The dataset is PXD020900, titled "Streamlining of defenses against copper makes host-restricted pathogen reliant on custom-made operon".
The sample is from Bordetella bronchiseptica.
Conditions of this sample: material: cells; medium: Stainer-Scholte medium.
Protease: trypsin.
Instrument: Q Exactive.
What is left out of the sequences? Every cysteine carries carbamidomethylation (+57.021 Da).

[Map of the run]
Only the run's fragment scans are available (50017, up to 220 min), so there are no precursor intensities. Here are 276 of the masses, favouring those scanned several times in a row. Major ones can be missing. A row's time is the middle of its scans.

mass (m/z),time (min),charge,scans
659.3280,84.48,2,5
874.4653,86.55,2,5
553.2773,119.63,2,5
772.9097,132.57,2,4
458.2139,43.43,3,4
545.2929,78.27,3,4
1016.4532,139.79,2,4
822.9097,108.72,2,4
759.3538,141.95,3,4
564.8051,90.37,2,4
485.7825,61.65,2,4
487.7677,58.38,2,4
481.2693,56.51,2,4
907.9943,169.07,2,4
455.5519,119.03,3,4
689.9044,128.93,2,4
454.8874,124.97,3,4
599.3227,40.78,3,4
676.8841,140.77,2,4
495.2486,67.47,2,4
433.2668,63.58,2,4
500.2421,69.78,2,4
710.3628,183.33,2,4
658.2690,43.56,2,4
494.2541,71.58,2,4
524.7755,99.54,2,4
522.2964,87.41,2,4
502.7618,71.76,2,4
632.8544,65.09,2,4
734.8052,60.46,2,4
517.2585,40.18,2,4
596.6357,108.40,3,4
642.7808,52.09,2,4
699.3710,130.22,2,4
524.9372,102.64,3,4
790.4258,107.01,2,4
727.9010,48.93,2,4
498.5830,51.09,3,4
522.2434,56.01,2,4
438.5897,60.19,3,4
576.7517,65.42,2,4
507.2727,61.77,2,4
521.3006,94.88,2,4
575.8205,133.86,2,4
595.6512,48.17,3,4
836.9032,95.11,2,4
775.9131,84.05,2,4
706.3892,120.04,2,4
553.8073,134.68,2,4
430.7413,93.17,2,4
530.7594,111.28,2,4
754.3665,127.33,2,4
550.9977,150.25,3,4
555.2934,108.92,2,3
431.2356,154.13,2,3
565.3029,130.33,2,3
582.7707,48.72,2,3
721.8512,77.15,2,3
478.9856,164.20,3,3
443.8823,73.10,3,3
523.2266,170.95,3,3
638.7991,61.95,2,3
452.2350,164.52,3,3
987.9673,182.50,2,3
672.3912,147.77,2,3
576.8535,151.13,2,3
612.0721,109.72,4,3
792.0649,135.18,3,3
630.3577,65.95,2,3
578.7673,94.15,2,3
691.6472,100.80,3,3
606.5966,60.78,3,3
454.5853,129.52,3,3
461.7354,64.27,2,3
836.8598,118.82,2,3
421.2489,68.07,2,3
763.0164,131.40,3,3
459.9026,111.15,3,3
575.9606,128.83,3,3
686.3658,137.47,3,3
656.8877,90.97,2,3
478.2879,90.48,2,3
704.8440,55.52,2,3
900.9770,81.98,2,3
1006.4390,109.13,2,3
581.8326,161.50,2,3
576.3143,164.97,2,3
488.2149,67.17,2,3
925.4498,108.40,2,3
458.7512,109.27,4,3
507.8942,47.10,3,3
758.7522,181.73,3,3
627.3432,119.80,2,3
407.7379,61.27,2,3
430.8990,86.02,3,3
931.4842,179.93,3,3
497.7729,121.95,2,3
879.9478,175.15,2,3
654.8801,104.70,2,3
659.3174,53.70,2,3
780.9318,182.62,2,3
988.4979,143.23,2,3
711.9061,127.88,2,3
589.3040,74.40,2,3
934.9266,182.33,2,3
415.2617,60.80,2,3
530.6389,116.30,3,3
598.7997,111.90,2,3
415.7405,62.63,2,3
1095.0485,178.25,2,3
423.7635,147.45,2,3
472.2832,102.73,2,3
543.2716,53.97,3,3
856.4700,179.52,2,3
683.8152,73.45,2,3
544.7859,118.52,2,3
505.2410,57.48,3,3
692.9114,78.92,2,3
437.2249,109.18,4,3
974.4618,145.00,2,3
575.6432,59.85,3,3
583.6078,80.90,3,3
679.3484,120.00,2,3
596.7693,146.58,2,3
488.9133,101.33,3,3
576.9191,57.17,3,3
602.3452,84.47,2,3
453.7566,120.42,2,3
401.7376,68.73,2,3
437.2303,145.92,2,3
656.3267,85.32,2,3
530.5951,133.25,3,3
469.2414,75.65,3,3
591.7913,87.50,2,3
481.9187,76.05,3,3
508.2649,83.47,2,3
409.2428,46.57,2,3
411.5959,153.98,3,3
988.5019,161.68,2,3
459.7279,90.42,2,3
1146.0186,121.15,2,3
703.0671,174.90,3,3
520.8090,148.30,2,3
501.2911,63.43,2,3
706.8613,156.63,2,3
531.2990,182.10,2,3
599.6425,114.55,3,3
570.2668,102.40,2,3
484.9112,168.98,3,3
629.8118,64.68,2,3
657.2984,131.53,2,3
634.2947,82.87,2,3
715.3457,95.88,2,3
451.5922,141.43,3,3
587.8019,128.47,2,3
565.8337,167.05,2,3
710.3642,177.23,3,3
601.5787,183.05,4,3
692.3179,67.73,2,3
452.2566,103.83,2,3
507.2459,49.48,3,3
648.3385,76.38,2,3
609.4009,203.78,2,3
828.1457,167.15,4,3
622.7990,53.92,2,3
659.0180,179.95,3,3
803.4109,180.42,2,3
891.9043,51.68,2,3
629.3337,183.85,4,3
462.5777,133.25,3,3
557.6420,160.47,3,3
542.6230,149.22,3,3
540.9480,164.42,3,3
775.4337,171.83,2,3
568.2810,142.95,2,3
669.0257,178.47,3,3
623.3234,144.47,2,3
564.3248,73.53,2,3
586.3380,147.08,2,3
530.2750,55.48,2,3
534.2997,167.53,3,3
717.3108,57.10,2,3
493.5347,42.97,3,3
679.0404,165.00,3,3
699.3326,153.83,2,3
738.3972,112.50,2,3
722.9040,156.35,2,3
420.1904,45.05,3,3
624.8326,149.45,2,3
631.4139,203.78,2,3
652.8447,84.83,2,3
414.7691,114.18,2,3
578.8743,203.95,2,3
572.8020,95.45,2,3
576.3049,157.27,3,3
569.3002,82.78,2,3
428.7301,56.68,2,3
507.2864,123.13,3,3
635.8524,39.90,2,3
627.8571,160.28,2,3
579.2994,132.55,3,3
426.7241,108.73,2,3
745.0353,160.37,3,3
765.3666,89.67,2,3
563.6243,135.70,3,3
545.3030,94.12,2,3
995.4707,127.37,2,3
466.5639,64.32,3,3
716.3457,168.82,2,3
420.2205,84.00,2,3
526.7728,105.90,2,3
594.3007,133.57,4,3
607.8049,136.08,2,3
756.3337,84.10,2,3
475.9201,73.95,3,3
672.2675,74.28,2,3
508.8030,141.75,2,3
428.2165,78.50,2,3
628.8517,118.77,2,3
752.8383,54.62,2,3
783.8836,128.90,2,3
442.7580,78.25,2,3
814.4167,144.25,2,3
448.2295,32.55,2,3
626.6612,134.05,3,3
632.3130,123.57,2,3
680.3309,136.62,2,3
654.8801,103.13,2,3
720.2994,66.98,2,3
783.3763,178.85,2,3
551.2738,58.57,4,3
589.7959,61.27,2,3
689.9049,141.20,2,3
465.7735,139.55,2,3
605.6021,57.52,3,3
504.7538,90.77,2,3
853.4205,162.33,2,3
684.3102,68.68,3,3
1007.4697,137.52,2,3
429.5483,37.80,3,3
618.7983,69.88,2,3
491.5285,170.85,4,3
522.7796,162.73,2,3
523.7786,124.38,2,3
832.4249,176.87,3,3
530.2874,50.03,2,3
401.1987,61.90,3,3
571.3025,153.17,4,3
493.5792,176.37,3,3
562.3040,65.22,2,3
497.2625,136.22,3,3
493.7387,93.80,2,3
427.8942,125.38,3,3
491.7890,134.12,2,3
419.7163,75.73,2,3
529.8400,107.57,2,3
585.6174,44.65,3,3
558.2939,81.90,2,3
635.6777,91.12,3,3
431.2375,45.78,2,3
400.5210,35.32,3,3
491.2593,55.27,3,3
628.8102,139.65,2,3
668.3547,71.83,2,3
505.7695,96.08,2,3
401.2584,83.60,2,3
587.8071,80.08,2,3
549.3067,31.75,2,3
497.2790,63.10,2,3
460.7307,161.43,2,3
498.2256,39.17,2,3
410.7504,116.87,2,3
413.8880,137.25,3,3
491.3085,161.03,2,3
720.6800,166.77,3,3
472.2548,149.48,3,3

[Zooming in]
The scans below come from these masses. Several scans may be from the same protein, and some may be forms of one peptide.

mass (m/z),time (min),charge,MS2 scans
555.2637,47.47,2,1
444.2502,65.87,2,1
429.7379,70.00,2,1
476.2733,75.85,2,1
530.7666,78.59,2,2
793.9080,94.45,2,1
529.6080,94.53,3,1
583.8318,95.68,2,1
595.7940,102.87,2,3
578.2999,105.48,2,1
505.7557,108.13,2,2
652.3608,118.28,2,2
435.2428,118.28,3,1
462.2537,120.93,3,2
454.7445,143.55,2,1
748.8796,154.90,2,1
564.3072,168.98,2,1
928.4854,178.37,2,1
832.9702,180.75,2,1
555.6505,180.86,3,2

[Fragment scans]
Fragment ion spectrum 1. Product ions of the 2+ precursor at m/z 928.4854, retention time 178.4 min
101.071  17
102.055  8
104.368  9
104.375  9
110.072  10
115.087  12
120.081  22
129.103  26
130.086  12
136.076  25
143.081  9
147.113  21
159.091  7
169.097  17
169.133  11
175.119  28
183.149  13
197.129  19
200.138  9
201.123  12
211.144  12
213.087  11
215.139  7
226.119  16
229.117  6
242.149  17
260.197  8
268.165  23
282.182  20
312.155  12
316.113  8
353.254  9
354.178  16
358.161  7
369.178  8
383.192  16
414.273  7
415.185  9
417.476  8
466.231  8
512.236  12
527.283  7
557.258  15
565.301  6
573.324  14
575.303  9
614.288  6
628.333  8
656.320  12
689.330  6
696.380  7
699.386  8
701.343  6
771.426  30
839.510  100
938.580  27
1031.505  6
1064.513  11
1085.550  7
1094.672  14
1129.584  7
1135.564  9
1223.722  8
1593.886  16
Fragment assignments: 101.071 Imm-Q, 102.055 Imm-E, 129.103 y_1-H2O, 130.086 y_1-NH3, 147.113 y_1, 183.149 a_2, 211.144 b_2, 260.197 y_2, 282.182 b_3, 565.301 y_10++, 575.303 y_5, 771.426 y_7, 1085.550 b_10, 1129.584 y_10
Proposed peptide: LPAVM(+15.99)QACVVPVADEIK
Confidence: 0.90
Next best: none found
Protein: AMP-binding enzyme (L490_0926, A0ABR4RGJ8)

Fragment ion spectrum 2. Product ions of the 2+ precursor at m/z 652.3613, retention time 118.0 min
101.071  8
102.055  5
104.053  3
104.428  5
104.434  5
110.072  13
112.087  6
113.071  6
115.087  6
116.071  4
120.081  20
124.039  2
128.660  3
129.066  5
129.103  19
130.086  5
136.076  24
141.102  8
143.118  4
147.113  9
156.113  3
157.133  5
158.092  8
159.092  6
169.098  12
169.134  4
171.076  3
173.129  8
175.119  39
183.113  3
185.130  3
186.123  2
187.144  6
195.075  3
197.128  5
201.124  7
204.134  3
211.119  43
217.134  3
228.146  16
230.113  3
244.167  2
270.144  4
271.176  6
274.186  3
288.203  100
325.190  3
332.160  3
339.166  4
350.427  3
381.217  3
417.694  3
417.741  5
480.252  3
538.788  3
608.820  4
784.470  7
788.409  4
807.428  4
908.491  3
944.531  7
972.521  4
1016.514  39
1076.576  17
Fragment assignments: 112.087 Imm-R-NH3, 120.081 Imm-F, 141.102 internal PA-CO, 158.092 y_1-NH3, 169.098 internal PA, 173.129 internal SL-CO, 175.119 y_1, 183.113 internal SL-H2O, 201.124 internal SL, 211.119 b_2-NH3, 228.146 b_2, 230.113 internal ATG, 270.144 internal PAT, 271.176 y_2-NH3, 288.203 y_2, 480.252 b_5-NH3, 538.788 y_10++, 788.409 b_8, 807.428 y_7, 908.491 y_8, 1016.514 b_10, 1076.576 y_10
Proposed peptide: ARPATGFSLDLR
Confidence: 0.99
Next best: none found
Protein: ATP phosphoribosyltransferase regulatory subunit (hisZ, Q7WHP0)

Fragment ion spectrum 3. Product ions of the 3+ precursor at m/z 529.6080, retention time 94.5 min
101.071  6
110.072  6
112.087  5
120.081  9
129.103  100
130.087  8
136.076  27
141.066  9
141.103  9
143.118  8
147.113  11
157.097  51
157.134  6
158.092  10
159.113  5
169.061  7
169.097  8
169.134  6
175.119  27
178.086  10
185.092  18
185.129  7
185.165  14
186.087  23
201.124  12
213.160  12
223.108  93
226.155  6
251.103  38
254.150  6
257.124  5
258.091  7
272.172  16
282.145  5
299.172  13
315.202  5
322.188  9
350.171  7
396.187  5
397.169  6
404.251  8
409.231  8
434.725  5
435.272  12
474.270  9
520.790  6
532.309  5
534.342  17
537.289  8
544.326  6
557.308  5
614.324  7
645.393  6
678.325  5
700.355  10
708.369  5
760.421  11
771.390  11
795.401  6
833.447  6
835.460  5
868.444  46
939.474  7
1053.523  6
Fragment assignments: 101.071 Imm-Q, 110.072 Imm-H, 112.087 Imm-R-NH3, 136.076 Imm-Y, 158.092 y_1-NH3, 175.119 y_1, 223.108 a_2, 251.103 b_2, 257.124 internal ANA, 272.172 y_2, 299.172 internal LAN, 350.171 b_3, 409.231 y_3, 434.725 y_7++, 537.289 y_4, 700.355 y_5, 771.390 y_6, 868.444 y_7, 939.474 y_8, 1053.523 y_9
Proposed peptide: SYVLANAPAYQHPR
Confidence: 0.99
Next best: none found
Protein: AMP-binding enzyme (L490_0926, A0ABR4RGJ8)

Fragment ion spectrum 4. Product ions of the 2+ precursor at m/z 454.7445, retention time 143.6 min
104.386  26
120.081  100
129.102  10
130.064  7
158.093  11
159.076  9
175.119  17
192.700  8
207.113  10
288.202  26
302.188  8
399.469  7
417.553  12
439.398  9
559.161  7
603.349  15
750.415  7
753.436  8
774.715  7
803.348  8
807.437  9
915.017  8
Relative to scan 2, the neutral mass is about 395.23 Da lighter. Shared peaks include that scan's y_1, y_2 and y_7.
Fragment assignments: 120.081 Imm-F, 158.093 y_1-NH3, 159.076 b_2, 175.119 y_1, 288.202 y_2, 603.349 y_5, 750.415 y_6, 807.437 y_7
Proposed peptide: TGFSLDLR
Confidence: 0.99
Next best: none found
Protein: ATP phosphoribosyltransferase regulatory subunit (hisZ, Q7WHP0)

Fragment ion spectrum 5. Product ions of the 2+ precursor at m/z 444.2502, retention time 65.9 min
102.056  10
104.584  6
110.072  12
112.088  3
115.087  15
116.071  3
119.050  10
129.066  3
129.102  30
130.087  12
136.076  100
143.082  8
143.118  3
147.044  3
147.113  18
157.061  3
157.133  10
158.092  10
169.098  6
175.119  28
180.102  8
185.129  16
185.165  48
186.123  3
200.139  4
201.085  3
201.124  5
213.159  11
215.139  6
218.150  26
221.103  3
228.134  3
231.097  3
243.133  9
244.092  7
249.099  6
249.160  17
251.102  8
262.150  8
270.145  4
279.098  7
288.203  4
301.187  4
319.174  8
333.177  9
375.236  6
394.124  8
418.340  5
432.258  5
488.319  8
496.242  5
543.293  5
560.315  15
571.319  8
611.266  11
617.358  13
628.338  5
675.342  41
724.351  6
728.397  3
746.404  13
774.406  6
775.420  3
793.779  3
Fragment assignments: 112.088 Imm-R-NH3, 158.092 y_1-NH3, 175.119 y_1, 185.165 a_2, 213.159 b_2, 319.174 y_3, 432.258 y_4, 543.293 y_5-NH3, 560.315 y_5, 675.342 y_6, 774.406 y_7
Proposed peptide: LVDQLSGR
Confidence: 0.99
Next best: none found
Protein: ATP phosphoribosyltransferase regulatory subunit (hisZ, Q7WHP0)
Likely also present: YLDYDAK, charge 2, m/z 444.21; its peaks: 147.113 y_1, 218.150 y_2, 333.177 y_3, 496.242 y_4, 611.266 y_5, 724.351 y_6

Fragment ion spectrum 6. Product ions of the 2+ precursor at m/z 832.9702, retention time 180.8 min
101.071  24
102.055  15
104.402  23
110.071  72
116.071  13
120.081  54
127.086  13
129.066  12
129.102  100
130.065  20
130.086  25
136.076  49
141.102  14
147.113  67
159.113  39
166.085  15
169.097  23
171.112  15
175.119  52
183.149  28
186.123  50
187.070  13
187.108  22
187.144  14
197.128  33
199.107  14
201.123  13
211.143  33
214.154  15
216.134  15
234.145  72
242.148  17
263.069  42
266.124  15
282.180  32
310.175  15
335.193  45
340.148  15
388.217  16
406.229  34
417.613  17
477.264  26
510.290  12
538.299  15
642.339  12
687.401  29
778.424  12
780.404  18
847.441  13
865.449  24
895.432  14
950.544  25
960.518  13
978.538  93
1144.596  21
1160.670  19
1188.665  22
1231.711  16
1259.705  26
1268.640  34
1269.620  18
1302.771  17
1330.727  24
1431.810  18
Fragment assignments: 102.055 Imm-E, 120.081 Imm-F, 129.102 y_1-H2O, 130.086 y_1-NH3, 147.113 y_1, 216.134 y_2-H2O, 234.145 y_2, 282.180 internal PLA, 335.193 y_3, 388.217 y_4-H2O, 406.229 y_4, 477.264 y_5, 538.299 b_9++, 687.401 y_7, 778.424 b_6, 847.441 b_7-H2O, 865.449 b_7, 950.544 a_8, 960.518 b_8-H2O, 978.538 b_8, 1188.665 b_10, 1231.711 a_11, 1259.705 b_11, 1431.810 b_13
Proposed peptide: RVFFVESLPLAATSK
Confidence: 0.99
Next best: none found
Protein: AMP-binding enzyme (L490_0926, A0ABR4RGJ8)

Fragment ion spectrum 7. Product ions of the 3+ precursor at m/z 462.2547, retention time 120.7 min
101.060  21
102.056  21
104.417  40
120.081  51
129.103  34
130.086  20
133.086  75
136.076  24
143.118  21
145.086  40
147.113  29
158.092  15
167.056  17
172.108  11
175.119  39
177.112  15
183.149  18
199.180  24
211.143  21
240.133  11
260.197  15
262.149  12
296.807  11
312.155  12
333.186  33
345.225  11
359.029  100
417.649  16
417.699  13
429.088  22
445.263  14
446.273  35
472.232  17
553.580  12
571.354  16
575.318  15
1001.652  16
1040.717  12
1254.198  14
Fragment assignments: 102.056 a_1, 158.092 y_1-NH3, 175.119 y_1, 240.133 b_2-H2O, 262.149 y_2, 312.155 internal DVP, 333.186 y_3, 446.273 y_4, 472.232 b_4, 575.318 y_5
Proposed peptide: EKDVPGLAELASR
Confidence: 0.99
Next best: none found
Protein: ATP phosphoribosyltransferase regulatory subunit (hisZ, Q7WHP0)

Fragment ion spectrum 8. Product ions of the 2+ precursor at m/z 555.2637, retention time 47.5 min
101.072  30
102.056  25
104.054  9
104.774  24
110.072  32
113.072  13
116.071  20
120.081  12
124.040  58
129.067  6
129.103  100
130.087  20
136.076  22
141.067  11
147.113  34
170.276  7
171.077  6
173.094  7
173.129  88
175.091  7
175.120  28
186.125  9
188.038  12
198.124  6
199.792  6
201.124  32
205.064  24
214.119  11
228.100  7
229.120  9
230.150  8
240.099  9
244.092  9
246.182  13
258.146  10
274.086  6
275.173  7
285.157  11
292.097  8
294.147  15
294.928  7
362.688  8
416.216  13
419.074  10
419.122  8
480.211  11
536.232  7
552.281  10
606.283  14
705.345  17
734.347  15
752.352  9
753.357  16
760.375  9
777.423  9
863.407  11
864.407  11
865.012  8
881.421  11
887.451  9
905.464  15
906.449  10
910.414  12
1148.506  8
Fragment assignments: 101.072 Imm-Q, 102.056 Imm-E, 104.054 Imm-M, 129.103 y_1-H2O, 130.087 y_1-NH3, 141.067 b_2-CH4SO, 147.113 y_1, 205.064 b_2, 228.100 b_3-CH4SO, 246.182 y_2, 274.086 b_3-H2O, 292.097 b_3, 705.345 y_6, 887.451 y_8-H2O, 905.464 y_8
Proposed peptide: GM(+15.99)SLSEQDVK
Confidence: 0.80
Next best: another sequence or form (prob. 0.20)
Protein: AMP-binding enzyme (L490_0926, A0ABR4RGJ8), if the peptide is right

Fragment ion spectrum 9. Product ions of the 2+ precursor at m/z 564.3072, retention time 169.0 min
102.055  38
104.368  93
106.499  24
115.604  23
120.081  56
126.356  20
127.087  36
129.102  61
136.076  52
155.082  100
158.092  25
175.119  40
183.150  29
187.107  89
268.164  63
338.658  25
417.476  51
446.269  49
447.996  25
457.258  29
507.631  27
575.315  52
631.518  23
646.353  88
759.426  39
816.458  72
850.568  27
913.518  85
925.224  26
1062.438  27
Compared with scan 7, this peptide measures about 257.14 Da lighter. The peaks in common include scan 7's y_1, y_4 and y_5.
Fragment assignments: 102.055 Imm-E, 127.087 internal PG-CO, 155.082 internal PG, 158.092 y_1-NH3, 175.119 y_1, 187.107 a_2, 268.164 internal PGL, 446.269 y_4, 457.258 y_9++, 575.315 y_5, 646.353 y_6, 816.458 y_8, 913.518 y_9
Proposed peptide: DVPGLAELASR
Confidence: 0.99
Next best: none found
Protein: ATP phosphoribosyltransferase regulatory subunit (hisZ, Q7WHP0)

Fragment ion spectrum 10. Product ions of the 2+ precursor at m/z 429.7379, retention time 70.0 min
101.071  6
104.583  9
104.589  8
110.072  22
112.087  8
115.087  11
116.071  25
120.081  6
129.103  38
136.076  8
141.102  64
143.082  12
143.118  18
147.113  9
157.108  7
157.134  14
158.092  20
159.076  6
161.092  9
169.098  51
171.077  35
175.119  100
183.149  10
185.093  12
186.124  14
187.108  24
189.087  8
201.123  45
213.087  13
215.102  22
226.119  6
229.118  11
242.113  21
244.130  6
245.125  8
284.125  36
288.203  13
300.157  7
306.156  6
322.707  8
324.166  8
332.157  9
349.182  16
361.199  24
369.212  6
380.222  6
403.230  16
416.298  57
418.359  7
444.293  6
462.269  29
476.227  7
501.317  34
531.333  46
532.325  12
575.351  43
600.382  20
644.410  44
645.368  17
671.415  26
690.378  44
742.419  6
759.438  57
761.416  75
Fragment assignments: 112.087 Imm-R-NH3, 141.102 a_2, 157.108 y_1-H2O, 158.092 y_1-NH3, 169.098 b_2, 175.119 y_1, 245.125 y_2-NH3, 284.125 b_3, 300.157 internal ADL, 332.157 y_3-NH3, 349.182 y_3, 462.269 y_4, 575.351 y_5, 690.378 y_6, 761.416 y_7
Proposed peptide: PADLLSSR
Confidence: 0.99
Next best: none found
Protein: ATP phosphoribosyltransferase regulatory subunit (hisZ, Q7WHP0)

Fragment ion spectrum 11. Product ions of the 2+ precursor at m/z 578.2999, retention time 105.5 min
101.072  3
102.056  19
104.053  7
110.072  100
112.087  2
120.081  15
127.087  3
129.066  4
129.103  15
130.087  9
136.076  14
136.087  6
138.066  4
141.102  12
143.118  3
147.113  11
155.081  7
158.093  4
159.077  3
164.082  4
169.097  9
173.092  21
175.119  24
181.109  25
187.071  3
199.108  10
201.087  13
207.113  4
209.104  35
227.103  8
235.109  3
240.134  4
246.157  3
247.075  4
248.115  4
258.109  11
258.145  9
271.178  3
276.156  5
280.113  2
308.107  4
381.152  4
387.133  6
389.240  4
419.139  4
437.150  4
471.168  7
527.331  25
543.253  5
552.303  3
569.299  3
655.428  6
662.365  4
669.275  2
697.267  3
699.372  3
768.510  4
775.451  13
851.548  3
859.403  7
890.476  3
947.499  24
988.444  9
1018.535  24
Fragment assignments: 101.072 internal AG-CO, 110.072 Imm-H, 112.087 Imm-R-NH3, 129.066 internal AG, 158.093 y_1-NH3, 175.119 y_1, 181.109 a_2, 209.104 b_2, 248.115 b_3-H2O, 271.178 y_2-NH3, 381.152 b_4, 569.299 p-H2O++, 662.365 y_5, 775.451 y_6, 890.476 y_7, 947.499 y_8, 1018.535 y_9
Proposed peptide: HAGDLCTLLR
Confidence: 0.99
Next best: none found
Protein: ATP phosphoribosyltransferase regulatory subunit (hisZ, Q7WHP0)
Likely also present: APECFYIEK, charge 2, m/z 578.77; its peaks: 147.113 y_1, 169.097 b_2, 276.156 y_2, 389.240 y_3, 552.303 y_4, 699.372 y_5, 859.403 y_6, 988.444 y_7

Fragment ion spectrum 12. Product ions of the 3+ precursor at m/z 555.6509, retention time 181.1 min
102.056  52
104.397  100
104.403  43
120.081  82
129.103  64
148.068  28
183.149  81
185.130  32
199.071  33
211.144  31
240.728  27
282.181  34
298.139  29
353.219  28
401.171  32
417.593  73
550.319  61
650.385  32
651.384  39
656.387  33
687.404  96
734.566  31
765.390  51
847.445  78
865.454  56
Fragment assignments: 102.056 Imm-E, 120.081 b_2-NH3++, 129.103 y_1-H2O, 282.181 internal PLA, 353.219 internal PLAA, 550.319 b_4, 687.404 y_7, 847.445 b_7-H2O, 865.454 b_7
Proposed peptide: RVFFVESLPLAATSK
Confidence: 0.60
Next best: another sequence or form (prob. 0.40)
Protein: AMP-binding enzyme (L490_0926, A0ABR4RGJ8), if the peptide is right

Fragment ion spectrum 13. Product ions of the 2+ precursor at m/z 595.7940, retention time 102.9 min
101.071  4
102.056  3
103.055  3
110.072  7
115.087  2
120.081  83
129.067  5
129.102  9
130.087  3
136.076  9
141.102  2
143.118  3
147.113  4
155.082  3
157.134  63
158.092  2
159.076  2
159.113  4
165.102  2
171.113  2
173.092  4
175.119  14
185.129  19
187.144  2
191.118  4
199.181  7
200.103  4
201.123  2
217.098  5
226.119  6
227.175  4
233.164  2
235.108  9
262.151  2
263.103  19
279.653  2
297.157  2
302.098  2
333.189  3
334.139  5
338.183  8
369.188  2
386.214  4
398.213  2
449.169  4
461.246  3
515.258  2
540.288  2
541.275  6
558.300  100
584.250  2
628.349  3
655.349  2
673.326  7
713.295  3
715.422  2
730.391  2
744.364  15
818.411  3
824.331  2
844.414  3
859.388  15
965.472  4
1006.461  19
Fragment assignments: 101.071 Imm-Q, 120.081 Imm-F, 157.134 a_2, 158.092 y_1-NH3, 159.076 internal AS, 175.119 y_1, 185.129 b_2, 226.119 internal PQ, 235.108 internal FD-CO, 262.151 y_2, 263.103 internal FD, 279.653 y_5++, 297.157 internal PQA, 302.098 internal DAD, 333.189 y_3, 334.139 internal FDA, 449.169 internal FDAD, 461.246 y_4, 540.288 y_5-H2O, 541.275 y_5-NH3, 558.300 y_5, 673.326 y_6, 744.364 y_7, 859.388 y_8, 1006.461 y_9
Proposed peptide: AIFDADPQASR
Confidence: 0.99
Next best: none found
Protein: ATP phosphoribosyltransferase regulatory subunit (hisZ, Q7WHP0)
Likely also present: AGAFDTIEPNR, charge 2, m/z 595.79; its peaks: 129.067 b_2, 200.103 b_3, 386.214 y_3, 515.258 y_4, 844.414 y_7

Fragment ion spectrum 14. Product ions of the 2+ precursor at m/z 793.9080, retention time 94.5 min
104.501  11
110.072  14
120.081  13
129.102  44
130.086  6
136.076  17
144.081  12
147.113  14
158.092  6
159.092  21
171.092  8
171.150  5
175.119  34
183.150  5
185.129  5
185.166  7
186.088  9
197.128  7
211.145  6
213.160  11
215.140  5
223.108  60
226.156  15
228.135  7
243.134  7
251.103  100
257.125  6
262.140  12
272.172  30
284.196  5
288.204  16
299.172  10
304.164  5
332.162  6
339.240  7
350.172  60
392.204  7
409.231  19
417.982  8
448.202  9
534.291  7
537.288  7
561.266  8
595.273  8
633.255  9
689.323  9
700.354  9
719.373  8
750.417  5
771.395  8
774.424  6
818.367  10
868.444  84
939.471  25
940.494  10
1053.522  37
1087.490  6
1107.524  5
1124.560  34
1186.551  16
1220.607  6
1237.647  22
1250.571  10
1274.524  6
The same neutral mass as scan 3, at another charge and at about the same time. Recurring here: that scan's y_1, y_2, y_3, y_4, y_5, y_6, y_7 and y_9.
Fragment assignments: 110.072 Imm-H, 136.076 Imm-Y, 158.092 y_1-NH3, 175.119 y_1, 185.129 internal LA, 185.166 internal VL-CO, 186.088 internal AN, 213.160 internal VL, 223.108 a_2, 251.103 b_2, 257.125 internal ANA, 272.172 y_2, 284.196 internal VLA, 299.172 internal LAN, 332.162 b_3-H2O, 350.172 b_3, 392.204 y_3-NH3, 409.231 y_3, 534.291 b_5, 537.288 y_4, 700.354 y_5, 719.373 b_7, 771.395 y_6, 868.444 y_7, 1053.522 y_9, 1124.560 y_10, 1237.647 y_11
Proposed peptide: SYVLANAPAYQHPR
Confidence: 0.99
Next best: none found
Protein: AMP-binding enzyme (L490_0926, A0ABR4RGJ8)

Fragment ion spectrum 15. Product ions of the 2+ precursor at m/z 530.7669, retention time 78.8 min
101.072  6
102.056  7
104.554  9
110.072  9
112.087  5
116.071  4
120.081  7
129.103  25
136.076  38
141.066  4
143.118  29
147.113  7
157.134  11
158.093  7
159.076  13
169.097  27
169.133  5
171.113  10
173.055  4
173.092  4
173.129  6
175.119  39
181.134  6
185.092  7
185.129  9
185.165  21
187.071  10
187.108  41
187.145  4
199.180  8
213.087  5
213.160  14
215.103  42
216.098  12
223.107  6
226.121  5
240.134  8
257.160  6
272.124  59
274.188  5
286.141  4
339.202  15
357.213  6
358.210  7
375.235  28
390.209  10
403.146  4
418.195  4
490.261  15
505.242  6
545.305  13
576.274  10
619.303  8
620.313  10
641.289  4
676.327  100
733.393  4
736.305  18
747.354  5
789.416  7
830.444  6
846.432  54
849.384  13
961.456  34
Fragment assignments: 102.056 Imm-E, 112.087 Imm-R-NH3, 143.118 internal GL-CO, 158.093 y_1-NH3, 159.076 internal GE-CO, 171.113 internal GL, 173.055 internal DG, 175.119 y_1, 187.071 internal GE, 187.108 a_2, 215.103 b_2, 257.160 y_2-NH3, 272.124 b_3, 274.188 y_2, 286.141 internal DGL, 358.210 y_3-NH3, 375.235 y_3, 403.146 internal GEDT, 490.261 y_4, 619.303 y_5, 676.327 y_6, 789.416 y_7, 846.432 y_8, 961.456 y_9
Proposed peptide: VDGLGEDTVR
Confidence: 0.99
Next best: none found
Protein: ATP phosphoribosyltransferase regulatory subunit (hisZ, Q7WHP0)

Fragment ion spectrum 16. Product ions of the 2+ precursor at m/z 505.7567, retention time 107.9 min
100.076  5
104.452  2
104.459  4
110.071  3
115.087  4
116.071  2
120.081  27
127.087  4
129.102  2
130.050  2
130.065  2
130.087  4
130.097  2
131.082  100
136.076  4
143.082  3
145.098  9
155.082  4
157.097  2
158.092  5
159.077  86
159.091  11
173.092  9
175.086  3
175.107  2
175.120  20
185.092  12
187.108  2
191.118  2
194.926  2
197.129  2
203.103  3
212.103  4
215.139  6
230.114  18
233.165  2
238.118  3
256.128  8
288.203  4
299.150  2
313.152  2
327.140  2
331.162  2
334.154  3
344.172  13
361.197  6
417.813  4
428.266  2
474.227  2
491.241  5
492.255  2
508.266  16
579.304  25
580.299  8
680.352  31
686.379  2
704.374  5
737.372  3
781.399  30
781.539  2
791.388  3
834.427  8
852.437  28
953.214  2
Fragment assignments: none
Proposed peptide: not identified

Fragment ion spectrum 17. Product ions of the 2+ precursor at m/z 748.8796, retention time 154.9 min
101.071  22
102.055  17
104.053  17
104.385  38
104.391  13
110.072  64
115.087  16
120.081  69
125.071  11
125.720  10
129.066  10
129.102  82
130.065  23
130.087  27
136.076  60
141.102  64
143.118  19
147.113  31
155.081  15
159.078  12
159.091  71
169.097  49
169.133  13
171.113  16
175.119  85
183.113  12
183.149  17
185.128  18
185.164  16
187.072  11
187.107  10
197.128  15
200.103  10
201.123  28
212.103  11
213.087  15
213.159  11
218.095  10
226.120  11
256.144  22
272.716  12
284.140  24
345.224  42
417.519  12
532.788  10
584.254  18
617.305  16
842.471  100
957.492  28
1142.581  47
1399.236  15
Fragment assignments: 101.071 Imm-Q, 141.102 a_2, 159.091 Imm-W, 169.097 b_2, 175.119 y_1, 345.224 y_3, 842.471 y_8, 957.492 y_9, 1142.581 y_11
Proposed peptide: APWGQDPALTDAVR
Confidence: 0.90
Next best: none found
Protein: ATP phosphoribosyltransferase regulatory subunit (hisZ, Q7WHP0)

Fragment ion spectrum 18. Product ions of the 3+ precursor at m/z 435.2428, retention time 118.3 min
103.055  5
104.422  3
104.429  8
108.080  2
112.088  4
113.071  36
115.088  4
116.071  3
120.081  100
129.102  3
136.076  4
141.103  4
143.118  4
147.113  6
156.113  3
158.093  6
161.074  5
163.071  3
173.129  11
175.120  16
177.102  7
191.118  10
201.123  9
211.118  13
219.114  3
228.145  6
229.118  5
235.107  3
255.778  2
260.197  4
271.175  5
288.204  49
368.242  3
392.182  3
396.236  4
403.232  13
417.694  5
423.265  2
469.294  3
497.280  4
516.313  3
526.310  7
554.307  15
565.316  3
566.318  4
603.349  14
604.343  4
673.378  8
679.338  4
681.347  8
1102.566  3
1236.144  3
The same neutral mass as scan 2, in a different charge state and at about the same time. The peaks in common include scan 2's b_2, y_1 and y_2.
Fragment assignments: 112.088 Imm-R-NH3, 120.081 Imm-F, 158.093 y_1-NH3, 173.129 internal SL-CO, 175.120 y_1, 201.123 internal SL, 211.118 b_2-NH3, 228.145 b_2, 229.118 internal LD, 235.107 internal FS, 271.175 y_2-NH3, 288.204 y_2, 368.242 a_4, 396.236 b_4, 403.232 y_3, 497.280 b_5, 516.313 y_4, 526.310 a_6, 554.307 b_6, 603.349 y_5
Proposed peptide: ARPATGFSLDLR
Confidence: 0.99
Next best: none found
Protein: ATP phosphoribosyltransferase regulatory subunit (hisZ, Q7WHP0)

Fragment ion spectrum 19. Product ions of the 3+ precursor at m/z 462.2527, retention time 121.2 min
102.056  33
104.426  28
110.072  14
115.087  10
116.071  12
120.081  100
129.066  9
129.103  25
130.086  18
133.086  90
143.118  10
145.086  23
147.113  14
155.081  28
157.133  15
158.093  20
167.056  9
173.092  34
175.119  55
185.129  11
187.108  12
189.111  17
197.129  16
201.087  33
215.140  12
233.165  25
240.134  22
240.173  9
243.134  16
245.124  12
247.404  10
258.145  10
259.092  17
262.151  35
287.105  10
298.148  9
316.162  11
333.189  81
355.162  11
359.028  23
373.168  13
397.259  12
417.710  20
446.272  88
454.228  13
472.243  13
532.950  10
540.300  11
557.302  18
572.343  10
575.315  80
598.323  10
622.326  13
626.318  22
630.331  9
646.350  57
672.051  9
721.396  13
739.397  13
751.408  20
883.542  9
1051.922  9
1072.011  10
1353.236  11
The same precursor as scan 7. The peaks in common include that scan's b_4, y_1, y_2, y_3, y_4 and y_5.
Fragment assignments: 102.056 a_1, 155.081 internal PG, 157.133 internal LA-CO, 158.093 y_1-NH3, 173.092 internal AE-CO, 175.119 y_1, 185.129 internal LA, 197.129 internal VP, 201.087 internal AE, 215.140 internal EL-CO, 240.134 b_2-H2O, 243.134 internal EL, 245.124 y_2-NH3, 258.145 b_2, 262.151 y_2, 316.162 y_3-NH3, 333.189 y_3, 355.162 b_3-H2O, 373.168 b_3, 446.272 y_4, 454.228 b_4-H2O, 472.243 b_4, 557.302 y_5-H2O, 575.315 y_5, 598.323 a_6, 626.318 b_6, 646.350 y_6, 721.396 b_7-H2O, 739.397 b_7
Proposed peptide: EKDVPGLAELASR
Confidence: 0.99
Next best: none found
Protein: ATP phosphoribosyltransferase regulatory subunit (hisZ, Q7WHP0)

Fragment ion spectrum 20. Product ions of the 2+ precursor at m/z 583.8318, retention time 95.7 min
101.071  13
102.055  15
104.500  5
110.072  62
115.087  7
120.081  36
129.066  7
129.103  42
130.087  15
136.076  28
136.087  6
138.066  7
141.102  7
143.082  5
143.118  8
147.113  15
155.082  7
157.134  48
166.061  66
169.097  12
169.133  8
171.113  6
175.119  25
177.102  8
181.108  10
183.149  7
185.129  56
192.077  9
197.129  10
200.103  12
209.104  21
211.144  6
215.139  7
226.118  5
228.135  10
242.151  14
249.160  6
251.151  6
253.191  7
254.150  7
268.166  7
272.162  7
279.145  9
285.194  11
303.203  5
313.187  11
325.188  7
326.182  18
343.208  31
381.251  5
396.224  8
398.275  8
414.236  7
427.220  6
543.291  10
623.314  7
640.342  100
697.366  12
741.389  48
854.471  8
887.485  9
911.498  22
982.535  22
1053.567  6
Fragment assignments: 102.055 Imm-E, 157.134 a_2, 175.119 y_1, 185.129 b_2, 200.103 internal AAG, 242.151 internal AGL, 254.150 internal GLT-H2O, 272.162 internal GLT, 285.194 a_4, 313.187 b_4, 326.182 y_3-NH3, 343.208 y_3, 543.291 y_5, 623.314 y_6-NH3, 640.342 y_6, 741.389 y_7, 854.471 y_8, 911.498 y_9, 982.535 y_10, 1053.567 y_11
Proposed peptide: LAAGLTPAEPAR
Confidence: 0.99
Next best: none found
Protein: ATP phosphoribosyltransferase regulatory subunit (hisZ, Q7WHP0)

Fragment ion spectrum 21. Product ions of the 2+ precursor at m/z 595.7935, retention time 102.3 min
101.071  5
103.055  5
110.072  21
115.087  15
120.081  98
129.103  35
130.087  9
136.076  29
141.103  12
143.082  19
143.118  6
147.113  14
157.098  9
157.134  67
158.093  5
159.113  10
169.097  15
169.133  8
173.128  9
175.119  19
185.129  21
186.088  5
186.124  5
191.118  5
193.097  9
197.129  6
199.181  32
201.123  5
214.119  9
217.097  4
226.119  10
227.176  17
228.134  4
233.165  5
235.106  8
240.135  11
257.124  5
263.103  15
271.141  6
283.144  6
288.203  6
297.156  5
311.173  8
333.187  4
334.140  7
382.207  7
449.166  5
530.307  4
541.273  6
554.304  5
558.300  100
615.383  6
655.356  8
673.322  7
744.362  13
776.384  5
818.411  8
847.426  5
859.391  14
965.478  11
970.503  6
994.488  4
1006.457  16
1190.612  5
Same precursor as scan 13. Recurring here: scan 13's b_2, y_1, y_3, y_5, y_6, y_7, y_8 and y_9.
Fragment assignments: 101.071 Imm-Q, 120.081 Imm-F, 157.134 a_2, 158.093 y_1-NH3, 175.119 y_1, 185.129 b_2, 226.119 internal PQ, 235.106 internal FD-CO, 263.103 internal FD, 271.141 y_5-NH3++, 297.156 internal PQA, 333.187 y_3, 334.140 internal FDA, 449.166 internal FDAD, 541.273 y_5-NH3, 558.300 y_5, 673.322 y_6, 744.362 y_7, 859.391 y_8, 1006.457 y_9
Proposed peptide: AIFDADPQASR
Confidence: 0.99
Next best: none found
Protein: ATP phosphoribosyltransferase regulatory subunit (hisZ, Q7WHP0)
Likely also present: ILFYTGVNHK, charge 2, m/z 596.33; its peaks: 147.113 y_1, 227.176 b_2, 554.304 y_5, 655.356 y_6, 818.411 y_7, 965.478 y_8

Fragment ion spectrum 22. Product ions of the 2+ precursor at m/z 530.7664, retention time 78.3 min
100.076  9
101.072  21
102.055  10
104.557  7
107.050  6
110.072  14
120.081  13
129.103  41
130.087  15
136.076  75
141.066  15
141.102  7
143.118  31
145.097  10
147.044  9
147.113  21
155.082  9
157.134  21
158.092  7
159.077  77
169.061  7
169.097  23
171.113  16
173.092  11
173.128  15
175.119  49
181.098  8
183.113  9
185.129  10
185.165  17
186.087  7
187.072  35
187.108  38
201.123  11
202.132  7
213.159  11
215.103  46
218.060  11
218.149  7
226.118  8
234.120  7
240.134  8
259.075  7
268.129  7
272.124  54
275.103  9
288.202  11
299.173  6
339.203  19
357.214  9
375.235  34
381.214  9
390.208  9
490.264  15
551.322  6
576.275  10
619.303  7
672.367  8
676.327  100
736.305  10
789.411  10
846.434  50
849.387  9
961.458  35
Same precursor as scan 15. The peaks in common include scan 15's y_1, y_3, y_4, y_5, y_6, y_7, y_8 and y_9.
Fragment assignments: 102.055 Imm-E, 158.092 y_1-NH3, 175.119 y_1, 187.108 a_2, 215.103 b_2, 272.124 b_3, 375.235 y_3, 490.264 y_4, 619.303 y_5, 676.327 y_6, 789.411 y_7, 846.434 y_8, 961.458 y_9
Proposed peptide: VDGLGEDTVR
Confidence: 0.99
Next best: none found
Protein: ATP phosphoribosyltransferase regulatory subunit (hisZ, Q7WHP0)

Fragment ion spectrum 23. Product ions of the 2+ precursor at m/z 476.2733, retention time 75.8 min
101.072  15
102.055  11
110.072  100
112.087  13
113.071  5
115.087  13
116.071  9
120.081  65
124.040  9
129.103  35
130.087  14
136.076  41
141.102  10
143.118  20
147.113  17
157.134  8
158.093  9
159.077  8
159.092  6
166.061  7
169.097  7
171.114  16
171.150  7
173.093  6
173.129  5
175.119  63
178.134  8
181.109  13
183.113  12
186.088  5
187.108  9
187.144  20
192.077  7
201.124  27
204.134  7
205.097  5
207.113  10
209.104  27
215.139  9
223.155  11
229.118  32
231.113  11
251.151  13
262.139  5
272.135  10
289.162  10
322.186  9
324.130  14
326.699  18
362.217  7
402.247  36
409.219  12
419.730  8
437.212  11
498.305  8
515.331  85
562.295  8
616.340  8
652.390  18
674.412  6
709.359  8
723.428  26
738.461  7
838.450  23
Fragment assignments: 110.072 Imm-H, 112.087 Imm-R-NH3, 158.093 y_1-NH3, 175.119 y_1, 181.109 internal AH-CO, 201.124 a_2, 209.104 internal AH, 223.155 internal HL-CO, 229.118 b_2, 251.151 internal HL, 272.135 y_2-NH3, 289.162 y_2, 322.186 internal AHL, 324.130 internal DAH, 326.699 y_5++, 362.217 y_6++, 402.247 y_3, 409.219 a_4, 419.730 y_7++, 437.212 b_4, 498.305 y_4-NH3, 515.331 y_4, 652.390 y_5, 723.428 y_6, 838.450 y_7
Proposed peptide: IDAHLLNR
Confidence: 0.99
Next best: none found
Protein: ATP phosphoribosyltransferase regulatory subunit (hisZ, Q7WHP0)

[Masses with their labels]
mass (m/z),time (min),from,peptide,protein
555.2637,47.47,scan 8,GM(+15.99)SLSEQDVK (uncertain),"AMP-binding enzyme (A0ABR4RGJ8), if the peptide is right"
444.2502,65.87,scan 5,LVDQLSGR,hisZ
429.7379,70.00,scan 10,PADLLSSR,hisZ
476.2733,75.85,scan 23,IDAHLLNR,hisZ
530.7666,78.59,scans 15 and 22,VDGLGEDTVR,hisZ
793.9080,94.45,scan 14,SYVLANAPAYQHPR,AMP-binding enzyme (A0ABR4RGJ8)
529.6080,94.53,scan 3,SYVLANAPAYQHPR,AMP-binding enzyme (A0ABR4RGJ8)
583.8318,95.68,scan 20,LAAGLTPAEPAR,hisZ
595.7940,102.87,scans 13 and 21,AIFDADPQASR,hisZ
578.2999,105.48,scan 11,HAGDLCTLLR,hisZ
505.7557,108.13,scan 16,unknown,-
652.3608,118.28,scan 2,ARPATGFSLDLR,hisZ
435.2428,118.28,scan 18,ARPATGFSLDLR,hisZ
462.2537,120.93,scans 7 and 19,EKDVPGLAELASR,hisZ
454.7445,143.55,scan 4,TGFSLDLR,hisZ
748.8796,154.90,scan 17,APWGQDPALTDAVR,hisZ
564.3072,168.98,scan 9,DVPGLAELASR,hisZ
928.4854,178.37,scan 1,LPAVM(+15.99)QACVVPVADEIK,AMP-binding enzyme (A0ABR4RGJ8)
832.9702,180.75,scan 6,RVFFVESLPLAATSK,AMP-binding enzyme (A0ABR4RGJ8)
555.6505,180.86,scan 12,RVFFVESLPLAATSK (uncertain),"AMP-binding enzyme (A0ABR4RGJ8), if the peptide is right"

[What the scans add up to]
- Scans 1, 3, 6 and 14: 3 peptides of AMP-binding enzyme (L490_0926, A0ABR4RGJ8). These scans cover residues 415-431 and 454-482 of its 496 residues. Scans 8 and 12 may belong here too.
- Scans 2, 4, 5, 7, 9, 10, 11, 13, 15, 17, 18, 19, 20, 21, 22 and 23: 12 peptides of ATP phosphoribosyltransferase regulatory subunit (hisZ, Q7WHP0). These scans cover residues 66-73, 88-95, 112-119, 168-211, 303-314, 316-327 and 331-344 of its 385 residues.